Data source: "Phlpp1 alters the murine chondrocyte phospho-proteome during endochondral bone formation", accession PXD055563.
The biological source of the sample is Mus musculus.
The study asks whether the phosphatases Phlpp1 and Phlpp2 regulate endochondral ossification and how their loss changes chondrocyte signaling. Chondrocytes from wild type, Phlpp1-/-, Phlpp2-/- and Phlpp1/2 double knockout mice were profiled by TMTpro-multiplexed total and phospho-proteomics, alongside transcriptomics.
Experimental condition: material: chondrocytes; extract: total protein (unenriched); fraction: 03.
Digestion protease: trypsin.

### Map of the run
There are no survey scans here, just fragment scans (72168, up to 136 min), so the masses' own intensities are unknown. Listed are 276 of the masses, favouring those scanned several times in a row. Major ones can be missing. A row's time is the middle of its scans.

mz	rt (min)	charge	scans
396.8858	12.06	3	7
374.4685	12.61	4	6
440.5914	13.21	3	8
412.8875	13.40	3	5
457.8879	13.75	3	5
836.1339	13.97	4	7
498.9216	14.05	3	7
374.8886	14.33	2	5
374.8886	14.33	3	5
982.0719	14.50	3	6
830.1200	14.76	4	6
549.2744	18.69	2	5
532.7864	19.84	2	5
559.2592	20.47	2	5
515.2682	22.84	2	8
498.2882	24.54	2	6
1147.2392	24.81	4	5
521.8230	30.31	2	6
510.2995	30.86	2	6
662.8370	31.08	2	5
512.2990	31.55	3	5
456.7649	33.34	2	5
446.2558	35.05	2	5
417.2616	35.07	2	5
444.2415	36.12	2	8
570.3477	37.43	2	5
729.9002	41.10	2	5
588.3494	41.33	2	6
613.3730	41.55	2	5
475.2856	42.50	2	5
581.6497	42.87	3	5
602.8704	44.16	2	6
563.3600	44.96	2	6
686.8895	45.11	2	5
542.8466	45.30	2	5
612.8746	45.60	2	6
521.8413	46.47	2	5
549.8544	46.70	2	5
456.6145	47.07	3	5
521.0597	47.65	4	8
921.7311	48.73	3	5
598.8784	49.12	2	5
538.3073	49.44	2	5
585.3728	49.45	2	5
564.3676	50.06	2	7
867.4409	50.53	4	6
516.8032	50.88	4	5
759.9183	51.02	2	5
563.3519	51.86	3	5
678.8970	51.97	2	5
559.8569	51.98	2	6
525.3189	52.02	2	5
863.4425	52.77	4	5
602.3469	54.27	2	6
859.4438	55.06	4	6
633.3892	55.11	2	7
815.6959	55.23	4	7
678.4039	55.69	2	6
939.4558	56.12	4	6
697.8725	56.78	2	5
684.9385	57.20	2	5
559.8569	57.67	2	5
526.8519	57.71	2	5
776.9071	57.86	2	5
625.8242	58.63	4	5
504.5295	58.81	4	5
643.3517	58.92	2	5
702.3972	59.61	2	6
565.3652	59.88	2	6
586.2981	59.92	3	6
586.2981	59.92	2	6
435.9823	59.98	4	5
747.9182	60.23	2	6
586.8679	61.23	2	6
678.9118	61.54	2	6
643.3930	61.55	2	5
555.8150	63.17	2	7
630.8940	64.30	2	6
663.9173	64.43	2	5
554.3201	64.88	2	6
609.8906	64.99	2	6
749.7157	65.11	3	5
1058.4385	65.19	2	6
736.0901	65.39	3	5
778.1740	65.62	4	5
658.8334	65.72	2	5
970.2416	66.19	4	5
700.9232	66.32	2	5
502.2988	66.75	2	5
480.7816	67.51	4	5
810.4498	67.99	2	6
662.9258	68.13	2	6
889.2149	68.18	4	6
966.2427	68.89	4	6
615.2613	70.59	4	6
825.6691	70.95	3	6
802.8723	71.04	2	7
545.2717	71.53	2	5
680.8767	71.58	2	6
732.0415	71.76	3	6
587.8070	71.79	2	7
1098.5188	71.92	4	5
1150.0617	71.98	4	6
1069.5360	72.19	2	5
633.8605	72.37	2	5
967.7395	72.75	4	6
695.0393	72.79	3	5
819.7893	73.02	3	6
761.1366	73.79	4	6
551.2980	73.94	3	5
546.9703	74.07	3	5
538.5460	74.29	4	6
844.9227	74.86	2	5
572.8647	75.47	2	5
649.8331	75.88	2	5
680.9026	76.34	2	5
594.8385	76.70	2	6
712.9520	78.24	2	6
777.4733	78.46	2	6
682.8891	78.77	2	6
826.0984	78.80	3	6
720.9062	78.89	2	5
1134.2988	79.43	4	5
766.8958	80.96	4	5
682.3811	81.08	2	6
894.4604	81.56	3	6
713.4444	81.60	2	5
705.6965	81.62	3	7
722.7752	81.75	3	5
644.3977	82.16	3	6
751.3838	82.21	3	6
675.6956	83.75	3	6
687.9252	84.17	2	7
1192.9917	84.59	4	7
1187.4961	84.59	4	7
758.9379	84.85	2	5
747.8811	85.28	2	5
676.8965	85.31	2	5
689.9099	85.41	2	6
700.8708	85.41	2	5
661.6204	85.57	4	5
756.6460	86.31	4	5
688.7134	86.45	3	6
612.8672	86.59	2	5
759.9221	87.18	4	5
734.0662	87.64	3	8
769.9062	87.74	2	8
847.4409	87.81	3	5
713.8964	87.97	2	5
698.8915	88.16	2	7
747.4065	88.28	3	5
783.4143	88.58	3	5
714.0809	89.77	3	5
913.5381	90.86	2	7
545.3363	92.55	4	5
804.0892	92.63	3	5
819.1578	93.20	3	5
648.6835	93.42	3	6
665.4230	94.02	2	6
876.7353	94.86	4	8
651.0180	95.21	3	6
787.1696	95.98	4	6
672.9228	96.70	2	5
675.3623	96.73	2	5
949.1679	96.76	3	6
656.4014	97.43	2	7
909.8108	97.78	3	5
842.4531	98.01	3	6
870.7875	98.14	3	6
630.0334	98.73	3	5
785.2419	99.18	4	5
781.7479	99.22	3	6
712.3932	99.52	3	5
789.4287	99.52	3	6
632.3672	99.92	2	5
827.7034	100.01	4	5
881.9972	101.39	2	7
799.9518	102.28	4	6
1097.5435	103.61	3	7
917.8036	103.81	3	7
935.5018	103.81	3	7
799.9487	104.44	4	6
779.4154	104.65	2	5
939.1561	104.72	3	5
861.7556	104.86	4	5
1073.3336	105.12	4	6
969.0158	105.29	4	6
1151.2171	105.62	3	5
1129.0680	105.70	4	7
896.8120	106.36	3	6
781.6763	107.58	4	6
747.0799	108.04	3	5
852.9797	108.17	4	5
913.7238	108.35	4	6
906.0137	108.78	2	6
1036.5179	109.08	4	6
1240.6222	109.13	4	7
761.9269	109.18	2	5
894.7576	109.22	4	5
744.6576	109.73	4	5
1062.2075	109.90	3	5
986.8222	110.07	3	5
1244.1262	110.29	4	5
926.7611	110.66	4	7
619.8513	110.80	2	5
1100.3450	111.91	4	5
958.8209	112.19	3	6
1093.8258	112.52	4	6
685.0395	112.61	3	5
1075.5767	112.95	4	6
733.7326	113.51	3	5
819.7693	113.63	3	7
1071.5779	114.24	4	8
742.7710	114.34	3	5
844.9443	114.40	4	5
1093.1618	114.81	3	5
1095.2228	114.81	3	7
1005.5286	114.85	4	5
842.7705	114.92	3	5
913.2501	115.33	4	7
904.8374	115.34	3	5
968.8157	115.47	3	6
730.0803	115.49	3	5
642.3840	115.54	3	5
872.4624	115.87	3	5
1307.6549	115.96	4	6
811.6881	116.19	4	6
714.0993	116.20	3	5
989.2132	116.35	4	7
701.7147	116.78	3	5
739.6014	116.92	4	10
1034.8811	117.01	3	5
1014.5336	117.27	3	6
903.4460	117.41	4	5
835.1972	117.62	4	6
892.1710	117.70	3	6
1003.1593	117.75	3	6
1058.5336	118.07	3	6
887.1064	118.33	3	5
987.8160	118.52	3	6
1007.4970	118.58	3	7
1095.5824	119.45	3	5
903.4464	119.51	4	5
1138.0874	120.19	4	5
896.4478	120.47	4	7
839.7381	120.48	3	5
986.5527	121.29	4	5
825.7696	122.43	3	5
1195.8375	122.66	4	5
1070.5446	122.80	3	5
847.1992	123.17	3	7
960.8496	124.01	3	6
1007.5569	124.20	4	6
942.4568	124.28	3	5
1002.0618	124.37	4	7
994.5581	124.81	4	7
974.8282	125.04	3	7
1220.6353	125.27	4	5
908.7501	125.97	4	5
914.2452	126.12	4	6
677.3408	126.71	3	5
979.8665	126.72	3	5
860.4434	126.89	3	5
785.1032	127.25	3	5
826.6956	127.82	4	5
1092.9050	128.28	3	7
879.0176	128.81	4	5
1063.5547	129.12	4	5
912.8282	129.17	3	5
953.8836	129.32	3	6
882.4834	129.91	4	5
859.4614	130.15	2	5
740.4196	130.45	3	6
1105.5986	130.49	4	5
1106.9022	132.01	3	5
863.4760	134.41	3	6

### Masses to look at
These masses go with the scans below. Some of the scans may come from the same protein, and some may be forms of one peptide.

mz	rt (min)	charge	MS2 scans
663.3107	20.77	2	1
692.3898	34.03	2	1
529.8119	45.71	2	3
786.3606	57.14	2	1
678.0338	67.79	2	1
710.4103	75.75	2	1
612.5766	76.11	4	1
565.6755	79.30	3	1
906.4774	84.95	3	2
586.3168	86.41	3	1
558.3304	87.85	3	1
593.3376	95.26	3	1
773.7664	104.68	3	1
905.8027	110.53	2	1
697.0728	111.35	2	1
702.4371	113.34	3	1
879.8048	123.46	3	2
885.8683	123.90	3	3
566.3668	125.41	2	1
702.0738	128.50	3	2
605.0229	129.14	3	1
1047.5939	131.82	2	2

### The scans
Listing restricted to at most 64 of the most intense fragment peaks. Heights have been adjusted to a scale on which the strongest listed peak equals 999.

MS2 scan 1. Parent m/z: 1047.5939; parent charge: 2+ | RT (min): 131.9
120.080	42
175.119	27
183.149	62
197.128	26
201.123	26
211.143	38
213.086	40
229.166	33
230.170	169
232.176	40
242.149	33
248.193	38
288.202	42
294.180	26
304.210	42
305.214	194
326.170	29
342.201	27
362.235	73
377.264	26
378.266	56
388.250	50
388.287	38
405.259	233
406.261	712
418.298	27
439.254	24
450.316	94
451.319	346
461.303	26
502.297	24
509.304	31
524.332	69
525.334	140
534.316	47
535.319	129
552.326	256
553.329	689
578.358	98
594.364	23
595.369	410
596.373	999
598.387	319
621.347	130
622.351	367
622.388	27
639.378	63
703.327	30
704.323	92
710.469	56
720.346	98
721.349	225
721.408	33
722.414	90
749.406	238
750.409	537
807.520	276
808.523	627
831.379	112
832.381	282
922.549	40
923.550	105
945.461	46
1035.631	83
Top hit: [+304.2071]-TFC[+47.9847]QLILDPIFK[+304.2071]
Est. probability: 90%
Could also be: none
From: Elongation factor 2 (Eef2, P58252)
Explained peaks:
120.080 → F immonium
305.214 → whole tag
326.170 → int(LDP)
342.201 → int(ILD)
378.266 → a(1)
406.261 → b(1)
439.254 → int(ILDP)
451.319 → y(1)
525.334 → a(2)
535.319 → b(2)-18
553.329 → b(2)
598.387 → y(2)
704.323 → b(3)
808.523 → y(4)
832.381 → b(4)
923.550 → y(5)
945.461 → b(5)

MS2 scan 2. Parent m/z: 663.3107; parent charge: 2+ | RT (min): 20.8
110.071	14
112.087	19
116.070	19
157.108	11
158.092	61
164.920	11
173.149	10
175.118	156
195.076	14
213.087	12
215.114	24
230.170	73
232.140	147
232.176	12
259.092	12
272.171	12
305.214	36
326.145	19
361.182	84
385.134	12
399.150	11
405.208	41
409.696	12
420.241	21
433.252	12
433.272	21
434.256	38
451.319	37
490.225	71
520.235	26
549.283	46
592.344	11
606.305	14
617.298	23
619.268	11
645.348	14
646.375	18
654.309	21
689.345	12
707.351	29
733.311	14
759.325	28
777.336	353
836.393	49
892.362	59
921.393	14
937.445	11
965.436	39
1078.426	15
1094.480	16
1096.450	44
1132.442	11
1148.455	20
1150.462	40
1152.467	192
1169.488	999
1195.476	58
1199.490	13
Top hit: [+304.2071]-EDGTEEEGR
Est. probability: 99%
Could also be: none
From: Coiled-coil domain-containing protein 174 (Ccdc174, Q3U155)
Explained peaks:
112.087 → R-17 immonium
157.108 → y(1)-18
158.092 → y(1)-17
175.118 → y(1)
215.114 → y(2)-17
232.140 → y(2)
305.214 → whole tag
361.182 → y(3)
434.256 → b(1)
490.225 → y(4)
549.283 → b(2)
606.305 → b(3)
619.268 → y(5)
654.309 → precursor-18^2
689.345 → b(4)-18
707.351 → b(4)
759.325 → y(7)-18
777.336 → y(7)
836.393 → b(5)
892.362 → y(8)
937.445 → a(6)
965.436 → b(6)
1094.480 → b(7)

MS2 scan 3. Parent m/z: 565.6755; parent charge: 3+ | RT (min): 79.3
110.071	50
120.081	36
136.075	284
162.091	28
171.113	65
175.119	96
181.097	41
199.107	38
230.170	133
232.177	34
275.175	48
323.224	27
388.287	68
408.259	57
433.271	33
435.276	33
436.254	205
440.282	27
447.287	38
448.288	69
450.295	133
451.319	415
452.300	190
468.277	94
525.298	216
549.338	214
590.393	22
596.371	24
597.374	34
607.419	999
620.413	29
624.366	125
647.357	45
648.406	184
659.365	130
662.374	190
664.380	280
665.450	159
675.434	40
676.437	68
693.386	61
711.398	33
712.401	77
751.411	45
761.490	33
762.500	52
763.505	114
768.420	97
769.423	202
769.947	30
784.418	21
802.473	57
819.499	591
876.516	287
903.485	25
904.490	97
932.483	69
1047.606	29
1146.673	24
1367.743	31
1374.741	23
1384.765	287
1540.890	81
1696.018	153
Top hit: [+304.2071]-MLVIDPDK[+304.2071]R
Est. probability: 99%
Could also be: none
From: Mitogen-activated protein kinase 9 (Mapk9, Q9WTU6)
Explained peaks:
175.119 → y(1)
408.259 → a(1)
436.254 → b(1)
549.338 → b(2)
590.393 → y(2)-17
607.419 → y(2)
620.413 → a(3)
648.406 → b(3)
761.490 → b(4)
802.473 → y(4)-17
819.499 → y(4)
876.516 → b(5)
1047.606 → y(6)
1146.673 → y(7)

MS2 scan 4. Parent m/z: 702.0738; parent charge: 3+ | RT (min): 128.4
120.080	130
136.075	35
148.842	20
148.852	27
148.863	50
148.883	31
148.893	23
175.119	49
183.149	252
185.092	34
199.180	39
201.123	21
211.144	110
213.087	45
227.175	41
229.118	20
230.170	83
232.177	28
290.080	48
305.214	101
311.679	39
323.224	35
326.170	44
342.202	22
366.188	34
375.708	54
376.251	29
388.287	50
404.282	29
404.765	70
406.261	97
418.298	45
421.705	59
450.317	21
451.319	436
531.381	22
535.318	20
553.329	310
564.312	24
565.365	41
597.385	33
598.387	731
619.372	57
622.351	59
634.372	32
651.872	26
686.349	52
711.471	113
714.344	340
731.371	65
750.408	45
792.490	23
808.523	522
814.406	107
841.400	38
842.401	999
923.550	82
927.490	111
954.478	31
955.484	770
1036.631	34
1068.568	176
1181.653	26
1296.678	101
Compared with scan 1, the neutral mass is about 10.03 Da heavier. Shared peaks include scan 1's b(1), b(2), y(1), y(2), y(4) and y(5). Shifted by that mass: that scan's b(4) to 842.401, b(5) to 955.484.
Top hit: [+304.2071]-TFC[+57.0215]Q[+0.9840]LILDPIFK[+304.2071]
Est. probability: 99%
Could also be: none
From: Elongation factor 2 (Eef2, P58252)
Explained peaks:
120.080 → F immonium
183.149 → int(PI-28)
185.092 → int(DP-28)
199.180 → int(LI-28)
201.123 → int(LD-28)
211.144 → int(PI)
213.087 → int(DP)
227.175 → int(LI)
229.118 → int(LD)
290.080 → int(C[+57.0215]Q[+0.9840])
305.214 → whole tag
326.170 → int(LDP)
342.202 → int(ILD)
404.765 → y(4)^2
406.261 → b(1)
451.319 → y(1)
535.318 → b(2)-18
553.329 → b(2)
598.387 → y(2)
711.471 → y(3)
808.523 → y(4)
814.406 → a(4)
842.401 → b(4)
923.550 → y(5)
927.490 → a(5)
955.484 → b(5)
1036.631 → y(6)
1068.568 → b(6)
1181.653 → b(7)
1296.678 → b(8)

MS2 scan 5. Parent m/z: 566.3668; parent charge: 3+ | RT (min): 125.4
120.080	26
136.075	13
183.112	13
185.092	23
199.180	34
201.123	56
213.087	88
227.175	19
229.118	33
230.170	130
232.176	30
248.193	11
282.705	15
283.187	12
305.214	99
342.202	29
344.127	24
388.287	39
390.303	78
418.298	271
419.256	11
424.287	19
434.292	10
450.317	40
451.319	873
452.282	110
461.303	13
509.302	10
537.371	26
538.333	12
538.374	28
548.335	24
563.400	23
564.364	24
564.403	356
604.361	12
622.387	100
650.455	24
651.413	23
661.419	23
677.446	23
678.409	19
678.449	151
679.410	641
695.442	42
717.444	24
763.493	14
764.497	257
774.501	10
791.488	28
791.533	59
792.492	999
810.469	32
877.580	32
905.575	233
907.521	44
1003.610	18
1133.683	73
Top hit: [+304.2071]-LFGGLILDIK[+304.2071]
Est. probability: 95%
Could also be: none
From: Sodium bicarbonate cotransporter 3 (Slc4a7, Q8BTY2) (or a close relative)
Explained peaks:
120.080 → F immonium
199.180 → int(LI-28)
201.123 → int(LD-28)
227.175 → int(LI)
229.118 → int(LD)
282.705 → y(2)^2
305.214 → whole tag
342.202 → int(ILD)
390.303 → a(1)
418.298 → b(1)
434.292 → y(1)-17
451.319 → y(1)
537.371 → a(2)
564.403 → y(2)
622.387 → b(3)
651.413 → a(4)
661.419 → y(3)-18
679.410 → b(4)
764.497 → a(5)
774.501 → y(4)-18
792.492 → b(5)
877.580 → a(6)
905.575 → b(6)
1133.683 → b(8)
Further peaks fit a co-eluting peptide: [+304.2071]-FLILPDMLK[+304.2071] (3+, m/z 566.69): b(3) 678.449, y(3) 695.442, b(4) 791.533, y(4) 810.469, y(5) 907.521, b(6) 1003.610

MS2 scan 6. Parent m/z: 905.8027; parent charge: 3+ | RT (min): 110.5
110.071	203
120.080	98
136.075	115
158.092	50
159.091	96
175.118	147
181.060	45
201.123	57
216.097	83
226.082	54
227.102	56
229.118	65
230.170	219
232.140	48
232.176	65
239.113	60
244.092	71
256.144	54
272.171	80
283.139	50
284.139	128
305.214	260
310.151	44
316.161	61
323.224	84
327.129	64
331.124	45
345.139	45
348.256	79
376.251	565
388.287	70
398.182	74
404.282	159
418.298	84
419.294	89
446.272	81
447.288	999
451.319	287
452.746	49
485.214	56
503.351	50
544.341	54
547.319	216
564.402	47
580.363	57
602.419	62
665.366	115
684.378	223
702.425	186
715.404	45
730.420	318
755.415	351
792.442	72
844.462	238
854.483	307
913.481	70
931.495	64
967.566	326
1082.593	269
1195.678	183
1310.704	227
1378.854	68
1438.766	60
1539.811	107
Top hit: [+304.2071]-AAPWNSQDTQDLDIVAHTLTGR as its M+2 isotope
Est. probability: 99%
Could also be: none
From: Rho GTPase-activating protein 31 (Arhgap31, A6X8Z5)
Explained peaks:
110.071 → H immonium
158.092 → y(1)-17
159.091 → W immonium
175.118 → y(1)
201.123 → int(DL-28)
216.097 → int(SQ)
229.118 → int(DL)
232.140 → y(2)
239.113 → int(HT)
244.092 → int(QD)
256.144 → int(PW-28)
284.139 → int(PW)
305.214 → whole tag
310.151 → int(AHT)
316.161 → y(3)-17
327.129 → int(QDT-18)
331.124 → int(SQD)
345.139 → int(QDT)
348.256 → a(1)
376.251 → b(1)
398.182 → int(PWN)
419.294 → a(2)
446.272 → y(4)
447.288 → b(2)
485.214 → int(PWNS)
544.341 → b(3)
547.319 → y(5)
684.378 → y(6)
702.425 → a(4)
730.420 → b(4)
755.415 → y(7)
844.462 → b(5)
854.483 → y(8)
913.481 → b(6)-18
931.495 → b(6)
967.566 → y(9)
1082.593 → y(10)
1195.678 → y(11)
1310.704 → y(12)
1438.766 → y(13)
1539.811 → y(14)

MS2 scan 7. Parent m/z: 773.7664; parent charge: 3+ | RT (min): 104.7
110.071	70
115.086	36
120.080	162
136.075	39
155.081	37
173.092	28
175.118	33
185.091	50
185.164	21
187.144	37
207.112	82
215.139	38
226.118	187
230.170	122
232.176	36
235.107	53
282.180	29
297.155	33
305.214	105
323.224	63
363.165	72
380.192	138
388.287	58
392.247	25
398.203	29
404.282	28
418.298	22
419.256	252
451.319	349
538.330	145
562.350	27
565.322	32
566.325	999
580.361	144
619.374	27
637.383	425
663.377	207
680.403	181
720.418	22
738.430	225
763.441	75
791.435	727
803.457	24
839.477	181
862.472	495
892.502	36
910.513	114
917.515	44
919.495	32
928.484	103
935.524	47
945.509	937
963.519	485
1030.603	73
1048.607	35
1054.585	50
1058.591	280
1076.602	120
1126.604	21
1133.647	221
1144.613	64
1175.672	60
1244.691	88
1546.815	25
Top hit: [+304.2071]-NFPQATLVSFATTGEK[+304.2071]
Est. probability: 99%
Could also be: none
From: ER membrane protein complex subunit 1 (Emc1, Q8C7X2)
Explained peaks:
120.080 → F immonium
155.081 → int(AT-18)
173.092 → int(AT)
187.144 → int(TL-28)
207.112 → int(SF-28)
215.139 → int(TL)
226.118 → int(PQ)
235.107 → int(SF)
297.155 → int(PQA)
305.214 → whole tag
398.203 → int(PQAT)
419.256 → b(1)
451.319 → y(1)
538.330 → a(2)
562.350 → y(2)-18
566.325 → b(2)
580.361 → y(2)
619.374 → y(3)-18
637.383 → y(3)
663.377 → b(3)
720.418 → y(4)-18
738.430 → y(4)
763.441 → a(4)
791.435 → b(4)
839.477 → y(5)
862.472 → b(5)
892.502 → y(6)-18
910.513 → y(6)
935.524 → a(6)
945.509 → b(6)-18
963.519 → b(6)
1048.607 → a(7)
1058.591 → b(7)-18
1076.602 → b(7)
1126.604 → y(8)-18
1144.613 → y(8)
1175.672 → b(8)
1244.691 → b(9)-18

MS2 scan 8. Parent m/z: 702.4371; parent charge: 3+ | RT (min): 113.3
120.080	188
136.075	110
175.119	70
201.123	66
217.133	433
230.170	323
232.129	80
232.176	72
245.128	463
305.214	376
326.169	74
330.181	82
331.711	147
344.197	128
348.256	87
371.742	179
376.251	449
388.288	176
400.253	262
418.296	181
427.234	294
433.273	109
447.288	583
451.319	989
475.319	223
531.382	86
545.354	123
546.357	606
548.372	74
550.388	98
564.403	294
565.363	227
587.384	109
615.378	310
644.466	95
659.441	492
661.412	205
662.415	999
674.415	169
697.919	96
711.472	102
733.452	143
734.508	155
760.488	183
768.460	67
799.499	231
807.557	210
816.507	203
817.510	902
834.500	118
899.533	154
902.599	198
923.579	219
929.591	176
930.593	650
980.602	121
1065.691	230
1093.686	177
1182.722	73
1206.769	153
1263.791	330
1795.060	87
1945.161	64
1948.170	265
Top hit: [+304.2071]-K[+304.2071]ADGLLGMFLK[+304.2071]
Est. probability: 95%
Could also be: none
From: a variant or close relative of ER membrane protein complex subunit 1 (Emc1, Q8C7X2)
Explained peaks:
120.080 → F immonium
305.214 → whole tag
451.319 → y(1)
564.403 → y(2)
697.919 → b(8)^2
711.472 → y(3)
899.533 → y(5)
923.579 → b(3)
980.602 → b(4)
1065.691 → a(5)
1093.686 → b(5)
1182.722 → y(8)
1206.769 → b(6)
1263.791 → b(7)

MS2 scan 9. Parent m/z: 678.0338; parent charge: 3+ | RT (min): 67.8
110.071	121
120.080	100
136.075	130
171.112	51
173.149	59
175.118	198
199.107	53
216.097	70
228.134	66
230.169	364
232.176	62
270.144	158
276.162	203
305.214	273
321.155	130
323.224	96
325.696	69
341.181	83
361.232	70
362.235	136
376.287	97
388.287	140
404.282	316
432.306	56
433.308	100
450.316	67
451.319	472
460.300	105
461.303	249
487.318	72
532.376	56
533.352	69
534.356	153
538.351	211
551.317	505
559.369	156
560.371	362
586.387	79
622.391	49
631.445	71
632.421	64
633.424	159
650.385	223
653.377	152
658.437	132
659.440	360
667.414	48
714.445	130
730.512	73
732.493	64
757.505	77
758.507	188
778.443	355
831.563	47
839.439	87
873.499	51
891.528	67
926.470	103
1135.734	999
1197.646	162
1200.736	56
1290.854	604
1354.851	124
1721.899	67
Top hit: [+304.2071]-VM[+15.9949]VQINTSGEDSK[+304.2071]
Est. probability: 99%
Could also be: none
From: Pyridoxal phosphate homeostasis protein (Plpbp, Q9Z2Y8)
Explained peaks:
305.214 → whole tag
376.287 → a(1)
404.282 → b(1)
433.308 → y(1)-18
451.319 → y(1)
487.318 → b(2)-64
538.351 → y(2)
551.317 → b(2)
586.387 → b(3)-64
622.391 → a(3)
650.385 → b(3)
653.377 → y(3)
714.445 → b(4)-64
778.443 → b(4)
839.439 → y(5)
891.528 → b(5)
926.470 → y(6)

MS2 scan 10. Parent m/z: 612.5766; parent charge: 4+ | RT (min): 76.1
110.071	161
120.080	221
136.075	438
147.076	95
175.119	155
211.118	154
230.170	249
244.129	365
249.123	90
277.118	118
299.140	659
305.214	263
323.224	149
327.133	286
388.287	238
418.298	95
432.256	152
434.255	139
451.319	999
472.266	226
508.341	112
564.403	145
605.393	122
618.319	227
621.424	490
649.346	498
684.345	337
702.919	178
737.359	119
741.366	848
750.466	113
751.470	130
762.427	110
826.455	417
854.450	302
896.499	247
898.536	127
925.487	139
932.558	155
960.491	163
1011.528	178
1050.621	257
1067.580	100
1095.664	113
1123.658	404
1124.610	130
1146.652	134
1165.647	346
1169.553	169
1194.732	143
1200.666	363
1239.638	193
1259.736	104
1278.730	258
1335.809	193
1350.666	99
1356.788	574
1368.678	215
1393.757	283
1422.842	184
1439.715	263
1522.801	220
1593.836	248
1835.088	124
Top hit: ARPFPDGLAEDIDK[+304.2071]GEVSAR
Est. probability: 99%
Could also be: none
From: Elongation factor 2 (Eef2, P58252)
Explained peaks:
120.080 → F immonium
175.119 → y(1)
211.118 → b(2)-17
305.214 → whole tag
432.256 → y(4)
472.266 → b(4)
618.319 → y(6)
684.345 → b(6)
741.366 → b(7)
826.455 → a(8)
854.450 → b(8)
925.487 → b(9)
1050.621 → y(7)
1165.647 → y(8)
1169.553 → b(11)
1278.730 → y(9)
1393.757 → y(10)
1522.801 → y(11)
1593.836 → y(12)

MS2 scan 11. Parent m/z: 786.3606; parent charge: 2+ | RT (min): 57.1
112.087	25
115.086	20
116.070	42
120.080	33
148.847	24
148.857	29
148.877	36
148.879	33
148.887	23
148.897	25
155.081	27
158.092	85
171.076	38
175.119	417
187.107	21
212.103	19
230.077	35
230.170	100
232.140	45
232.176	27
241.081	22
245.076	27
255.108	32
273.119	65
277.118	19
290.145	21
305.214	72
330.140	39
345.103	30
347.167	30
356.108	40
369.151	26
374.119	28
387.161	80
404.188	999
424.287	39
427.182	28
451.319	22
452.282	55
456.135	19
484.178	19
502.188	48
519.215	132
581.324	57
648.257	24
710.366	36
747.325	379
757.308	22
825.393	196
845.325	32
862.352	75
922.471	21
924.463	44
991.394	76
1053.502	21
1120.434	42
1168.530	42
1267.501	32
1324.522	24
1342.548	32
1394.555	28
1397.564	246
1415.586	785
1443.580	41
Top hit: [+304.2071]-FEEDVEDGGDR
Est. probability: 99%
Could also be: none
From: Sodium bicarbonate cotransporter 3 (Slc4a7, Q8BTY2)
Explained peaks:
112.087 → R-17 immonium
120.080 → F immonium
158.092 → y(1)-17
175.119 → y(1)
230.077 → int(DGG)
245.076 → int(ED)
273.119 → y(2)-17
290.145 → y(2)
305.214 → whole tag
330.140 → y(3)-17
345.103 → int(DGGD)
347.167 → y(3)
356.108 → int(EED-18)
374.119 → int(EED)
387.161 → y(4)-17
404.188 → y(4)
424.287 → a(1)
452.282 → b(1)
502.188 → y(5)-17
519.215 → y(5)
581.324 → b(2)
648.257 → y(6)
710.366 → b(3)
747.325 → y(7)
825.393 → b(4)
845.325 → y(8)-17
862.352 → y(8)
924.463 → b(5)
991.394 → y(9)
1053.502 → b(6)
1120.434 → y(10)
1168.530 → b(7)

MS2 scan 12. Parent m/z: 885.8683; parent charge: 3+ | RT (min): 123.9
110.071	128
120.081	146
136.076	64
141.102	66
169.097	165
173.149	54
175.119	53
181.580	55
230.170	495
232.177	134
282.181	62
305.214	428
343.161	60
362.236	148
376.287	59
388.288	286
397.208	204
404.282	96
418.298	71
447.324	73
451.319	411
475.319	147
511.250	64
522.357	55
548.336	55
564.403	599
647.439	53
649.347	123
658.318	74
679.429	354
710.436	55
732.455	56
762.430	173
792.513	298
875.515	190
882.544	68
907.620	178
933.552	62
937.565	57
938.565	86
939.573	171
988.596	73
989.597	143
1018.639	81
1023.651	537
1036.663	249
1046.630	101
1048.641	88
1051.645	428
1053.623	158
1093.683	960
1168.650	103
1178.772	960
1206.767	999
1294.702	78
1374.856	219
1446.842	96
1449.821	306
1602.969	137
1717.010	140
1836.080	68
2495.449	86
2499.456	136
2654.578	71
Top hit: [+304.2071]-GLK[+304.2071]EGIPALDNFLDK[+304.2071]L
Est. probability: 99%
Could also be: none
From: Elongation factor 2 (Eef2, P58252)
Explained peaks:
120.081 → F immonium
141.102 → int(PA-28)
169.097 → int(PA)
282.181 → int(IPA)
305.214 → whole tag
343.161 → int(LDN)
362.236 → b(1)
397.208 → int(EGIP)
447.324 → a(2)
475.319 → b(2)
511.250 → int(PALDN)
548.336 → int(DK[+304.2071])
564.403 → y(2)
658.318 → int(PALDNF)
679.429 → y(3)
732.455 → int(LK[+304.2071]EG)
792.513 → y(4)
907.620 → b(3)
939.573 → y(5)
1036.663 → b(4)
1053.623 → y(6)
1093.683 → b(5)
1168.650 → y(7)
1178.772 → a(6)
1206.767 → b(6)
1374.856 → b(8)
1449.821 → y(10)
1602.969 → b(10)
1717.010 → b(11)

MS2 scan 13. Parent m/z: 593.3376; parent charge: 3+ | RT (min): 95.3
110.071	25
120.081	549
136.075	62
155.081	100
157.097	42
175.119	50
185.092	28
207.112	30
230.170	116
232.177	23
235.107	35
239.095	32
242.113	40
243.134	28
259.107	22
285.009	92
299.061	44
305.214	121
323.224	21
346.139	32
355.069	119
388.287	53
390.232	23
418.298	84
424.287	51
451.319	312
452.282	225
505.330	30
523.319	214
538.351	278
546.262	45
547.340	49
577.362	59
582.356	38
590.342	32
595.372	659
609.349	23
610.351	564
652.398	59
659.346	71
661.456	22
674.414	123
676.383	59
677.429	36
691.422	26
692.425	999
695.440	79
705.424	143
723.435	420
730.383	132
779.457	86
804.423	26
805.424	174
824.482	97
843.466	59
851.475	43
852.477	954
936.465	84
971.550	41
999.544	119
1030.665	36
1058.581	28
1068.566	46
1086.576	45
Top hit: [+304.2071]-FASLEFSPGSK[+304.2071]
Est. probability: 99%
Could also be: none
From: ER membrane protein complex subunit 1 (Emc1, Q8C7X2)
Explained peaks:
120.081 → F immonium
155.081 → int(PG)
157.097 → int(SP-28)
185.092 → int(SP)
207.112 → int(FS-28)
235.107 → int(FS)
242.113 → int(SPG)
243.134 → int(LE)
305.214 → whole tag
390.232 → y(5)^2
424.287 → a(1)
451.319 → y(1)
452.282 → b(1)
523.319 → b(2)
538.351 → y(2)
577.362 → y(3)-18
582.356 → a(3)
595.372 → y(3)
610.351 → b(3)
674.414 → y(4)-18
692.425 → y(4)
695.440 → a(4)
705.424 → b(4)-18
723.435 → b(4)
779.457 → y(5)
824.482 → a(5)
852.477 → b(5)
971.550 → a(6)
999.544 → b(6)
1058.581 → a(7)
1068.566 → b(7)-18
1086.576 → b(7)
Further peaks fit a co-eluting peptide: [+304.2071]-IEEEMLALQNER (3+, m/z 593.65): y(1) 175.119, y(4) 546.262, b(2) 547.340, y(5) 659.346, b(3) 676.383, y(6) 730.383, b(4) 805.424, y(7) 843.466, b(5) 936.465

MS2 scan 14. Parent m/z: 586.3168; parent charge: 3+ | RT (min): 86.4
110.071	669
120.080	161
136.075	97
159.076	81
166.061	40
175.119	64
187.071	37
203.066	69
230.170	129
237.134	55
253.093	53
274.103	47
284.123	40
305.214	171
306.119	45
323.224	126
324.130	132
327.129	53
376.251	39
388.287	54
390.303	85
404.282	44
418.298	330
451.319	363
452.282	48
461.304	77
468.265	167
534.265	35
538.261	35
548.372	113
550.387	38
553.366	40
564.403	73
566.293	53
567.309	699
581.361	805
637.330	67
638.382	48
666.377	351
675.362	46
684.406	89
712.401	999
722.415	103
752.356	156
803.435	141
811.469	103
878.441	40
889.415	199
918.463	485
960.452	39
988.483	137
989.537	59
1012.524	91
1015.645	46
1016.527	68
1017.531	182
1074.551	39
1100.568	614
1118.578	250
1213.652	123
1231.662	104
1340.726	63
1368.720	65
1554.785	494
Top hit: [+304.2071]-FDVHDVTLHADAI
Est. probability: 90%
Could also be: none
From: Elongation factor 2 (Eef2, P58252)
Explained peaks:
110.071 → H immonium
120.080 → F immonium
159.076 → int(AD-28)
187.071 → int(AD)
237.134 → int(VH)
253.093 → int(HD)
305.214 → whole tag
324.130 → int(HAD)
452.282 → b(1)
567.309 → b(2)
638.382 → a(3)
666.377 → b(3)
803.435 → b(4)
918.463 → b(5)
989.537 → a(6)
1017.531 → b(6)
1100.568 → b(7)-18
1118.578 → b(7)
1213.652 → b(8)-18
1231.662 → b(8)
1340.726 → a(9)
1368.720 → b(9)
1554.785 → b(11)

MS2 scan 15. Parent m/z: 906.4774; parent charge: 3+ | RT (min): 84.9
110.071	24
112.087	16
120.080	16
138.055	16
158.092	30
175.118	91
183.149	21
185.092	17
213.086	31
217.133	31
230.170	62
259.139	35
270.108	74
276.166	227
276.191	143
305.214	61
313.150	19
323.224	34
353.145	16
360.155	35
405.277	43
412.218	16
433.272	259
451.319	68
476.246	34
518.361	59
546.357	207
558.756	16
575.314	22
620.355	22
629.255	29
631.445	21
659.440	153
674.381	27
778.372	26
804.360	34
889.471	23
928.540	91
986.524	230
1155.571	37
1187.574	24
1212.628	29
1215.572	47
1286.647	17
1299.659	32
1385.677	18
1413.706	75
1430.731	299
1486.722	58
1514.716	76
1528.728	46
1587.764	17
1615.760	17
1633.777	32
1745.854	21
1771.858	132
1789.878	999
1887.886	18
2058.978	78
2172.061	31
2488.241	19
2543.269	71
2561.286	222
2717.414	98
Top hit: [+304.2071]-QILPGDPFDNSSRPSQVVAETR
Est. probability: 99%
Could also be: none
From: Elongation factor 2 (Eef2, P58252)
Explained peaks:
112.087 → R-17 immonium
120.080 → F immonium
158.092 → y(1)-17
175.118 → y(1)
185.092 → int(PS)
213.086 → int(DP)
259.139 → y(2)-17
270.108 → int(PGD)
276.166 → y(2)
305.214 → whole tag
313.150 → int(PSQ)
360.155 → int(DPF)
405.277 → a(1)
412.218 → int(PSQV)
433.272 → b(1)
476.246 → y(4)
518.361 → a(2)
546.357 → b(2)
575.314 → y(5)
629.255 → int(PGDPFD)
631.445 → a(3)
659.440 → b(3)
674.381 → y(6)
889.471 → y(8)
928.540 → b(6)
986.524 → y(9)
1212.628 → y(11)-17
1299.659 → y(12)-17
1413.706 → y(13)-17
1430.731 → y(13)
1528.728 → y(14)-17
1771.858 → y(16)-18
1789.878 → y(16)
1887.886 → y(17)-17
2058.978 → y(19)
2172.061 → y(20)
2717.414 → precursor

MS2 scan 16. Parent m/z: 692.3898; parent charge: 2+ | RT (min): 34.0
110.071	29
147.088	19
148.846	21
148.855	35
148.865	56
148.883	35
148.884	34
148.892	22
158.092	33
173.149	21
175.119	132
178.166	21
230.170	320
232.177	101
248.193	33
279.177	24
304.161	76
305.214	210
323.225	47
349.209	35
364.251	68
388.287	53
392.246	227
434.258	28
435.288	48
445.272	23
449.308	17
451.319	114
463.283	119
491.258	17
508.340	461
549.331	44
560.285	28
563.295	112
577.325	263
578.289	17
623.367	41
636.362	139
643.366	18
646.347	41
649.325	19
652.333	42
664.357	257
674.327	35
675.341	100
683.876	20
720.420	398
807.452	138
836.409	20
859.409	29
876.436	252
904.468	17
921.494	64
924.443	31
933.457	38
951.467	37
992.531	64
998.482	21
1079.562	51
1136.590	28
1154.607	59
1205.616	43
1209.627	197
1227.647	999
Top hit: [+304.2071]-SANSPDGK[+304.2071]
Est. probability: 99%
Could also be: none
From: Elongation factor 2 (Eef2, P58252)
Explained peaks:
305.214 → whole tag
364.251 → a(1)
392.246 → b(1)
435.288 → a(2)
445.272 → b(2)-18
451.319 → y(1)
463.283 → b(2)
508.340 → y(2)
549.331 → a(3)
577.325 → b(3)
623.367 → y(3)
636.362 → a(4)
646.347 → b(4)-18
664.357 → b(4)
683.876 → precursor-17^2
720.420 → y(4)
807.452 → y(5)
859.409 → b(6)-17
876.436 → b(6)
904.468 → y(6)-17
921.494 → y(6)
933.457 → b(7)
992.531 → y(7)

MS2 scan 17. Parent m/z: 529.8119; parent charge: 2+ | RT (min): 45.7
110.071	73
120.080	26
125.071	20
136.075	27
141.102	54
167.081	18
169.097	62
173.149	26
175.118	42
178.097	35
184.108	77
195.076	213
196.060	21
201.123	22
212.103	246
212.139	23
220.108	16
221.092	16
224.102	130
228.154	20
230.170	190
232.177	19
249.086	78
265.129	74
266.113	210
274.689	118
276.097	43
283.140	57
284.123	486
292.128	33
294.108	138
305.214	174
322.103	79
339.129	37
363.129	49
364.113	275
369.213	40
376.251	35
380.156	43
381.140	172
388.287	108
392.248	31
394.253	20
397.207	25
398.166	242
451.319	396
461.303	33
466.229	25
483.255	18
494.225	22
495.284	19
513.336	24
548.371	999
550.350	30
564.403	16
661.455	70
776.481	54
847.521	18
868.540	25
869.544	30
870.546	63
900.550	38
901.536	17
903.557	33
Top hit: NPADLPK[+304.2071]
Est. probability: 98%
Could also be: none
From: Elongation factor 2 (Eef2, P58252)
Explained peaks:
141.102 → int(PA-28)
169.097 → int(PA)
184.108 → a(2)
195.076 → b(2)-17
212.103 → b(2)
265.129 → b(3)-18
266.113 → b(3)-17
283.140 → b(3)
284.123 → int(PAD)
305.214 → whole tag
380.156 → b(4)-18
381.140 → b(4)-17
397.207 → int(PADL)
398.166 → b(4)
451.319 → y(1)
494.225 → b(5)-17
548.371 → y(2)
661.455 → y(3)
776.481 → y(4)
847.521 → y(5)

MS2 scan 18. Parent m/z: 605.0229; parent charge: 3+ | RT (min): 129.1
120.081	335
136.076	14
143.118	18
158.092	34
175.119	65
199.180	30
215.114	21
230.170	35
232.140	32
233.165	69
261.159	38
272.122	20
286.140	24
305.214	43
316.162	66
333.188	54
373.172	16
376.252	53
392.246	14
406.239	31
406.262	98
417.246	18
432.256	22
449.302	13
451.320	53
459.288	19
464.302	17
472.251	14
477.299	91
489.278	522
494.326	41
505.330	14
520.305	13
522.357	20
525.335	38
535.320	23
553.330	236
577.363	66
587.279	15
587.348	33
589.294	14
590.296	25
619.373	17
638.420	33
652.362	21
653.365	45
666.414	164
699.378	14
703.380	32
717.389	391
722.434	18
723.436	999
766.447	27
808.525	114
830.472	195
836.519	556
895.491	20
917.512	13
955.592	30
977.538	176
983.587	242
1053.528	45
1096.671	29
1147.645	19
Top hit: [+304.2071]-TFIGIFLIDGVTGR
Est. probability: 99%
Could also be: none
From: ER membrane protein complex subunit 1 (Emc1, Q8C7X2)
Explained peaks:
120.081 → F immonium
158.092 → y(1)-17
175.119 → y(1)
215.114 → y(2)-17
232.140 → y(2)
233.165 → int(FI-28)
261.159 → int(FI)
272.122 → int(DGV)
286.140 → int(IDG)
305.214 → whole tag
316.162 → y(3)-17
333.188 → y(3)
373.172 → int(DGVT)
406.262 → b(1)
432.256 → y(4)
472.251 → y(5)-17
489.278 → y(5)
525.335 → a(2)
535.320 → b(2)-18
553.330 → b(2)
587.279 → y(6)-17
638.420 → a(3)
666.414 → b(3)
699.378 → y(7)-18
717.389 → y(7)
723.436 → b(4)
808.525 → a(5)
830.472 → y(8)
836.519 → b(5)
955.592 → a(6)
977.538 → y(9)
983.587 → b(6)
1096.671 → b(7)
1147.645 → y(11)

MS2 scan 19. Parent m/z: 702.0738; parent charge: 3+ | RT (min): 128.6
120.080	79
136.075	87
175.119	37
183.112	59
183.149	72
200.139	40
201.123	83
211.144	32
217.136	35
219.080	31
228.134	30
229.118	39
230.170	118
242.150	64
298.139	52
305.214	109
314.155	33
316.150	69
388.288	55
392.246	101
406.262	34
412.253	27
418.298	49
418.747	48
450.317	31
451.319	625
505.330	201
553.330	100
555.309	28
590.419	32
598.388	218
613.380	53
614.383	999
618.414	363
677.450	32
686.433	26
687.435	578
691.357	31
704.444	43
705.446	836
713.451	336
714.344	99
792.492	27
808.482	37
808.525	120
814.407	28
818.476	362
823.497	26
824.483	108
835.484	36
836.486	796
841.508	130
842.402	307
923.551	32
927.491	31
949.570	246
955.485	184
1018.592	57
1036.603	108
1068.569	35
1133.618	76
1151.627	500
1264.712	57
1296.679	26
Same precursor as scan 4 and at about the same time. Shared peaks include that scan's b(4), b(5), b(6), b(8), y(1), y(2), y(4) and y(5).
Top hit: [+304.2071]-TFC[+57.0215]Q[+0.9840]LILDPIFK[+304.2071]
Est. probability: 98%
Could also be: none
From: Elongation factor 2 (Eef2, P58252)
Explained peaks:
120.080 → F immonium
305.214 → whole tag
406.262 → b(1)
451.319 → y(1)
553.330 → b(2)
598.388 → y(2)
808.525 → y(4)
814.407 → a(4)
842.402 → b(4)
923.551 → y(5)
927.491 → a(5)
955.485 → b(5)
1068.569 → b(6)
1296.679 → b(8)

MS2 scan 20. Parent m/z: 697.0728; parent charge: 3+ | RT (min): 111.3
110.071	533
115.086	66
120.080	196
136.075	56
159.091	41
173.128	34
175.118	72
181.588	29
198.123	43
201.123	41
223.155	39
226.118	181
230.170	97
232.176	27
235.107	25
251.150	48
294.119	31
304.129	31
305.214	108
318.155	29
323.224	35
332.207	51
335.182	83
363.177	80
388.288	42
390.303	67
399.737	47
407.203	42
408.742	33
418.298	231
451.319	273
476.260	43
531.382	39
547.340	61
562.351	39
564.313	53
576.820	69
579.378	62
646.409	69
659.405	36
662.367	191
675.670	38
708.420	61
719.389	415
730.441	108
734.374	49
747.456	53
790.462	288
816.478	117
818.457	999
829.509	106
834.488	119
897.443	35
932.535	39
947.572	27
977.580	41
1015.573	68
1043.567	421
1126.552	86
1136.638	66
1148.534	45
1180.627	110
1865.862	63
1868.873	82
Top hit: [+304.2071]-LLDTSISFSLEQK[+304.2071]
Est. probability: 99%
Could also be: none
From: ER membrane protein complex subunit 1 (Emc1, Q8C7X2)
Explained peaks:
120.080 → F immonium
305.214 → whole tag
390.303 → a(1)
418.298 → b(1)
451.319 → y(1)
531.382 → b(2)
562.351 → y(2)-17
579.378 → y(2)
646.409 → b(3)
708.420 → y(3)
747.456 → b(4)
816.478 → b(5)-18
834.488 → b(5)
947.572 → b(6)

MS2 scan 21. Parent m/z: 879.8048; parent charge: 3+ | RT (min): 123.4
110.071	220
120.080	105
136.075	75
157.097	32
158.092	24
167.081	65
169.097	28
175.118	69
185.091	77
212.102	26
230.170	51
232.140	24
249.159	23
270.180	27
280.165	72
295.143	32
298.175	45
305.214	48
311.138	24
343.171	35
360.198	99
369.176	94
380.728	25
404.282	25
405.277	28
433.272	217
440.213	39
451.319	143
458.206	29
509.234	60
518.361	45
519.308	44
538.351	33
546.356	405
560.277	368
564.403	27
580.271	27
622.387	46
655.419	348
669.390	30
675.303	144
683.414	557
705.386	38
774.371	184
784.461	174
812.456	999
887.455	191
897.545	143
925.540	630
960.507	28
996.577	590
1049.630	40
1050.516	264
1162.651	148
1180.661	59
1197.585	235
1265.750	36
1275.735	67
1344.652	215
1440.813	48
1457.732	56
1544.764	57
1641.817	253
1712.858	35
Top hit: [+304.2071]-QLHELAPSIFFYLVDAEQGR
Est. probability: 99%
Could also be: none
From: ER membrane protein complex subunit 1 (Emc1, Q8C7X2)
Explained peaks:
110.071 → H immonium
120.080 → F immonium
136.075 → Y immonium
157.097 → int(PS-28)
158.092 → y(1)-17
167.081 → int(PS-18)
169.097 → int(AP)
175.118 → y(1)
185.091 → int(PS)
232.140 → y(2)
280.165 → int(PSI-18)
295.143 → int(FF)
298.175 → int(PSI)
305.214 → whole tag
311.138 → int(FY)
343.171 → y(3)-17
360.198 → y(3)
405.277 → a(1)
433.272 → b(1)
458.206 → int(FFY)
518.361 → a(2)
546.356 → b(2)
560.277 → y(5)
655.419 → a(3)
675.303 → y(6)
683.414 → b(3)
774.371 → y(7)
784.461 → a(4)
812.456 → b(4)
887.455 → y(8)
897.545 → a(5)
925.540 → b(5)
996.577 → b(6)
1050.516 → y(9)
1162.651 → b(8)-18
1180.661 → b(8)
1197.585 → y(10)
1275.735 → b(9)-18
1344.652 → y(11)
1440.813 → b(10)
1457.732 → y(12)
1544.764 → y(13)
1641.817 → y(14)
1712.858 → y(15)

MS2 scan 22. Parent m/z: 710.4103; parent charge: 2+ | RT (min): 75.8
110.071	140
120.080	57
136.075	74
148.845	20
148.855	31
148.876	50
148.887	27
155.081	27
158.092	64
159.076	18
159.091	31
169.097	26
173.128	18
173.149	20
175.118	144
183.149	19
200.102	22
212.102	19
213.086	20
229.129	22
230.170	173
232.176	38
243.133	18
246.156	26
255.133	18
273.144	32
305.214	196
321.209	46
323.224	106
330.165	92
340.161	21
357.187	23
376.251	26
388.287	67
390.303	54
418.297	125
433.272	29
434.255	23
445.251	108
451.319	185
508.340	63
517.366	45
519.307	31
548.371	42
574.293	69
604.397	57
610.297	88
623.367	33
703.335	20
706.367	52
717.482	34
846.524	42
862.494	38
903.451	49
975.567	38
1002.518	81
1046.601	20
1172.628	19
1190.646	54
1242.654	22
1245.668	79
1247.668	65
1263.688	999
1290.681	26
Top hit: [+304.2071]-LVSLEEAQAR
Est. probability: 99%
Could also be: none
From: Rho GTPase-activating protein 31 (Arhgap31, A6X8Z5)
Explained peaks:
158.092 → y(1)-17
175.118 → y(1)
229.129 → y(2)-17
246.156 → y(2)
305.214 → whole tag
330.165 → int(SLE)
357.187 → y(3)-17
390.303 → a(1)
418.297 → b(1)
445.251 → y(4)
517.366 → b(2)
574.293 → y(5)
604.397 → b(3)
703.335 → y(6)
717.482 → b(4)
846.524 → b(5)
903.451 → y(8)
975.567 → b(6)
1002.518 → y(9)
1046.601 → b(7)

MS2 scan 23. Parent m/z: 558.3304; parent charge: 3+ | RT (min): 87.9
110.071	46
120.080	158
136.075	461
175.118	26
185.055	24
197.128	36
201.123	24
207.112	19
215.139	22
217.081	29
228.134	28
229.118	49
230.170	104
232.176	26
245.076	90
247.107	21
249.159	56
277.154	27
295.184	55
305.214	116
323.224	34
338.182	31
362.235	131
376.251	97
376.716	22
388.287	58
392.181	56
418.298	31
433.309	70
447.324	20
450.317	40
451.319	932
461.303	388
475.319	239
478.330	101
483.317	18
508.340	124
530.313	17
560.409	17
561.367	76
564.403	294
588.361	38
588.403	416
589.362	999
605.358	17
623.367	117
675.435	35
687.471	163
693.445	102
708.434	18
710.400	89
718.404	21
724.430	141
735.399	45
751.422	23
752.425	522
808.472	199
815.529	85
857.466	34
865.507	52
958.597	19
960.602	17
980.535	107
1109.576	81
Top hit: [+304.2071]-GVQYLN[+0.9840]EIK[+304.2071]
Est. probability: 99%
Could also be: none
From: Elongation factor 2 (Eef2, P58252)
Explained peaks:
136.075 → Y immonium
201.123 → int(LN[+0.9840]-28)
217.081 → int(N[+0.9840]E-28)
228.134 → int(VQ)
229.118 → int(LN[+0.9840])
245.076 → int(N[+0.9840]E)
249.159 → int(YL-28)
277.154 → int(YL)
305.214 → whole tag
362.235 → b(1)
392.181 → int(YLN[+0.9840])
433.309 → a(2)
451.319 → y(1)
461.303 → b(2)
561.367 → a(3)
564.403 → y(2)
589.362 → b(3)
675.435 → y(3)-18
693.445 → y(3)
724.430 → a(4)
735.399 → b(4)-17
752.425 → b(4)
808.472 → y(4)
865.507 → b(5)
980.535 → b(6)
1109.576 → b(7)

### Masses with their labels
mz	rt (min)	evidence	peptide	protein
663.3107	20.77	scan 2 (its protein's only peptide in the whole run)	[+304.2071]-EDGTEEEGR	Ccdc174 (rests on one peptide)
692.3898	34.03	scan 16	[+304.2071]-SANSPDGK[+304.2071]	Eef2
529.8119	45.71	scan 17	NPADLPK[+304.2071]	Eef2
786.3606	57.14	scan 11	[+304.2071]-FEEDVEDGGDR	Slc4a7
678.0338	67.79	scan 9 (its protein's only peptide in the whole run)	[+304.2071]-VM[+15.9949]VQINTSGEDSK[+304.2071]	Plpbp (rests on one peptide)
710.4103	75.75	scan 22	[+304.2071]-LVSLEEAQAR	Arhgap31
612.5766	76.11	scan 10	ARPFPDGLAEDIDK[+304.2071]GEVSAR	Eef2
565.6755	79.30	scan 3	[+304.2071]-MLVIDPDK[+304.2071]R	Mapk9
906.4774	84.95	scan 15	[+304.2071]-QILPGDPFDNSSRPSQVVAETR	Eef2
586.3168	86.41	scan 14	[+304.2071]-FDVHDVTLHADAI	Eef2
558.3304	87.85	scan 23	[+304.2071]-GVQYLN[+0.9840]EIK[+304.2071]	Eef2
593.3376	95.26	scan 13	[+304.2071]-FASLEFSPGSK[+304.2071]	Emc1
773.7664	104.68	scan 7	[+304.2071]-NFPQATLVSFATTGEK[+304.2071]	Emc1
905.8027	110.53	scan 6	[+304.2071]-AAPWNSQDTQDLDIVAHTLTGR as its M+2 isotope	Arhgap31
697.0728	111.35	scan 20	[+304.2071]-LLDTSISFSLEQK[+304.2071]	Emc1
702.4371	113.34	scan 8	[+304.2071]-K[+304.2071]ADGLLGMFLK[+304.2071]	a variant or close relative of Emc1
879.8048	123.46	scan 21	[+304.2071]-QLHELAPSIFFYLVDAEQGR	Emc1
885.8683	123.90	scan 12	[+304.2071]-GLK[+304.2071]EGIPALDNFLDK[+304.2071]L	Eef2
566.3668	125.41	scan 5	[+304.2071]-LFGGLILDIK[+304.2071]	Slc4a7 (or a close relative)
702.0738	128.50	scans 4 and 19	[+304.2071]-TFC[+57.0215]Q[+0.9840]LILDPIFK[+304.2071]	Eef2
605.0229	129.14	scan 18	[+304.2071]-TFIGIFLIDGVTGR	Emc1
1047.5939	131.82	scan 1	[+304.2071]-TFC[+47.9847]QLILDPIFK[+304.2071]	Eef2

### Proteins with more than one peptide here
- Scans 1, 4, 10, 12, 14, 15, 16, 17, 19 and 23: 8 peptides of Elongation factor 2 (Eef2, P58252). These scans cover residues 276-283, 288-299, 513-519, 606-625, 668-676, 702-714, 818-839 and 843-858 of its 858 residues.
- Scans 5 and 11: 2 peptides of Sodium bicarbonate cotransporter 3 (Slc4a7, Q8BTY2). These scans cover residues 143-153 and 449-458 of its 1034 residues. 1 of the peptides could also come from a close relative.
- Scans 6 and 22: 2 peptides of Rho GTPase-activating protein 31 (Arhgap31, A6X8Z5). These scans cover residues 247-256 and 1139-1160 of its 1425 residues.
- Scans 7, 8, 13, 18, 20 and 21: 6 peptides of ER membrane protein complex subunit 1 (Emc1, Q8C7X2) or of its close relatives.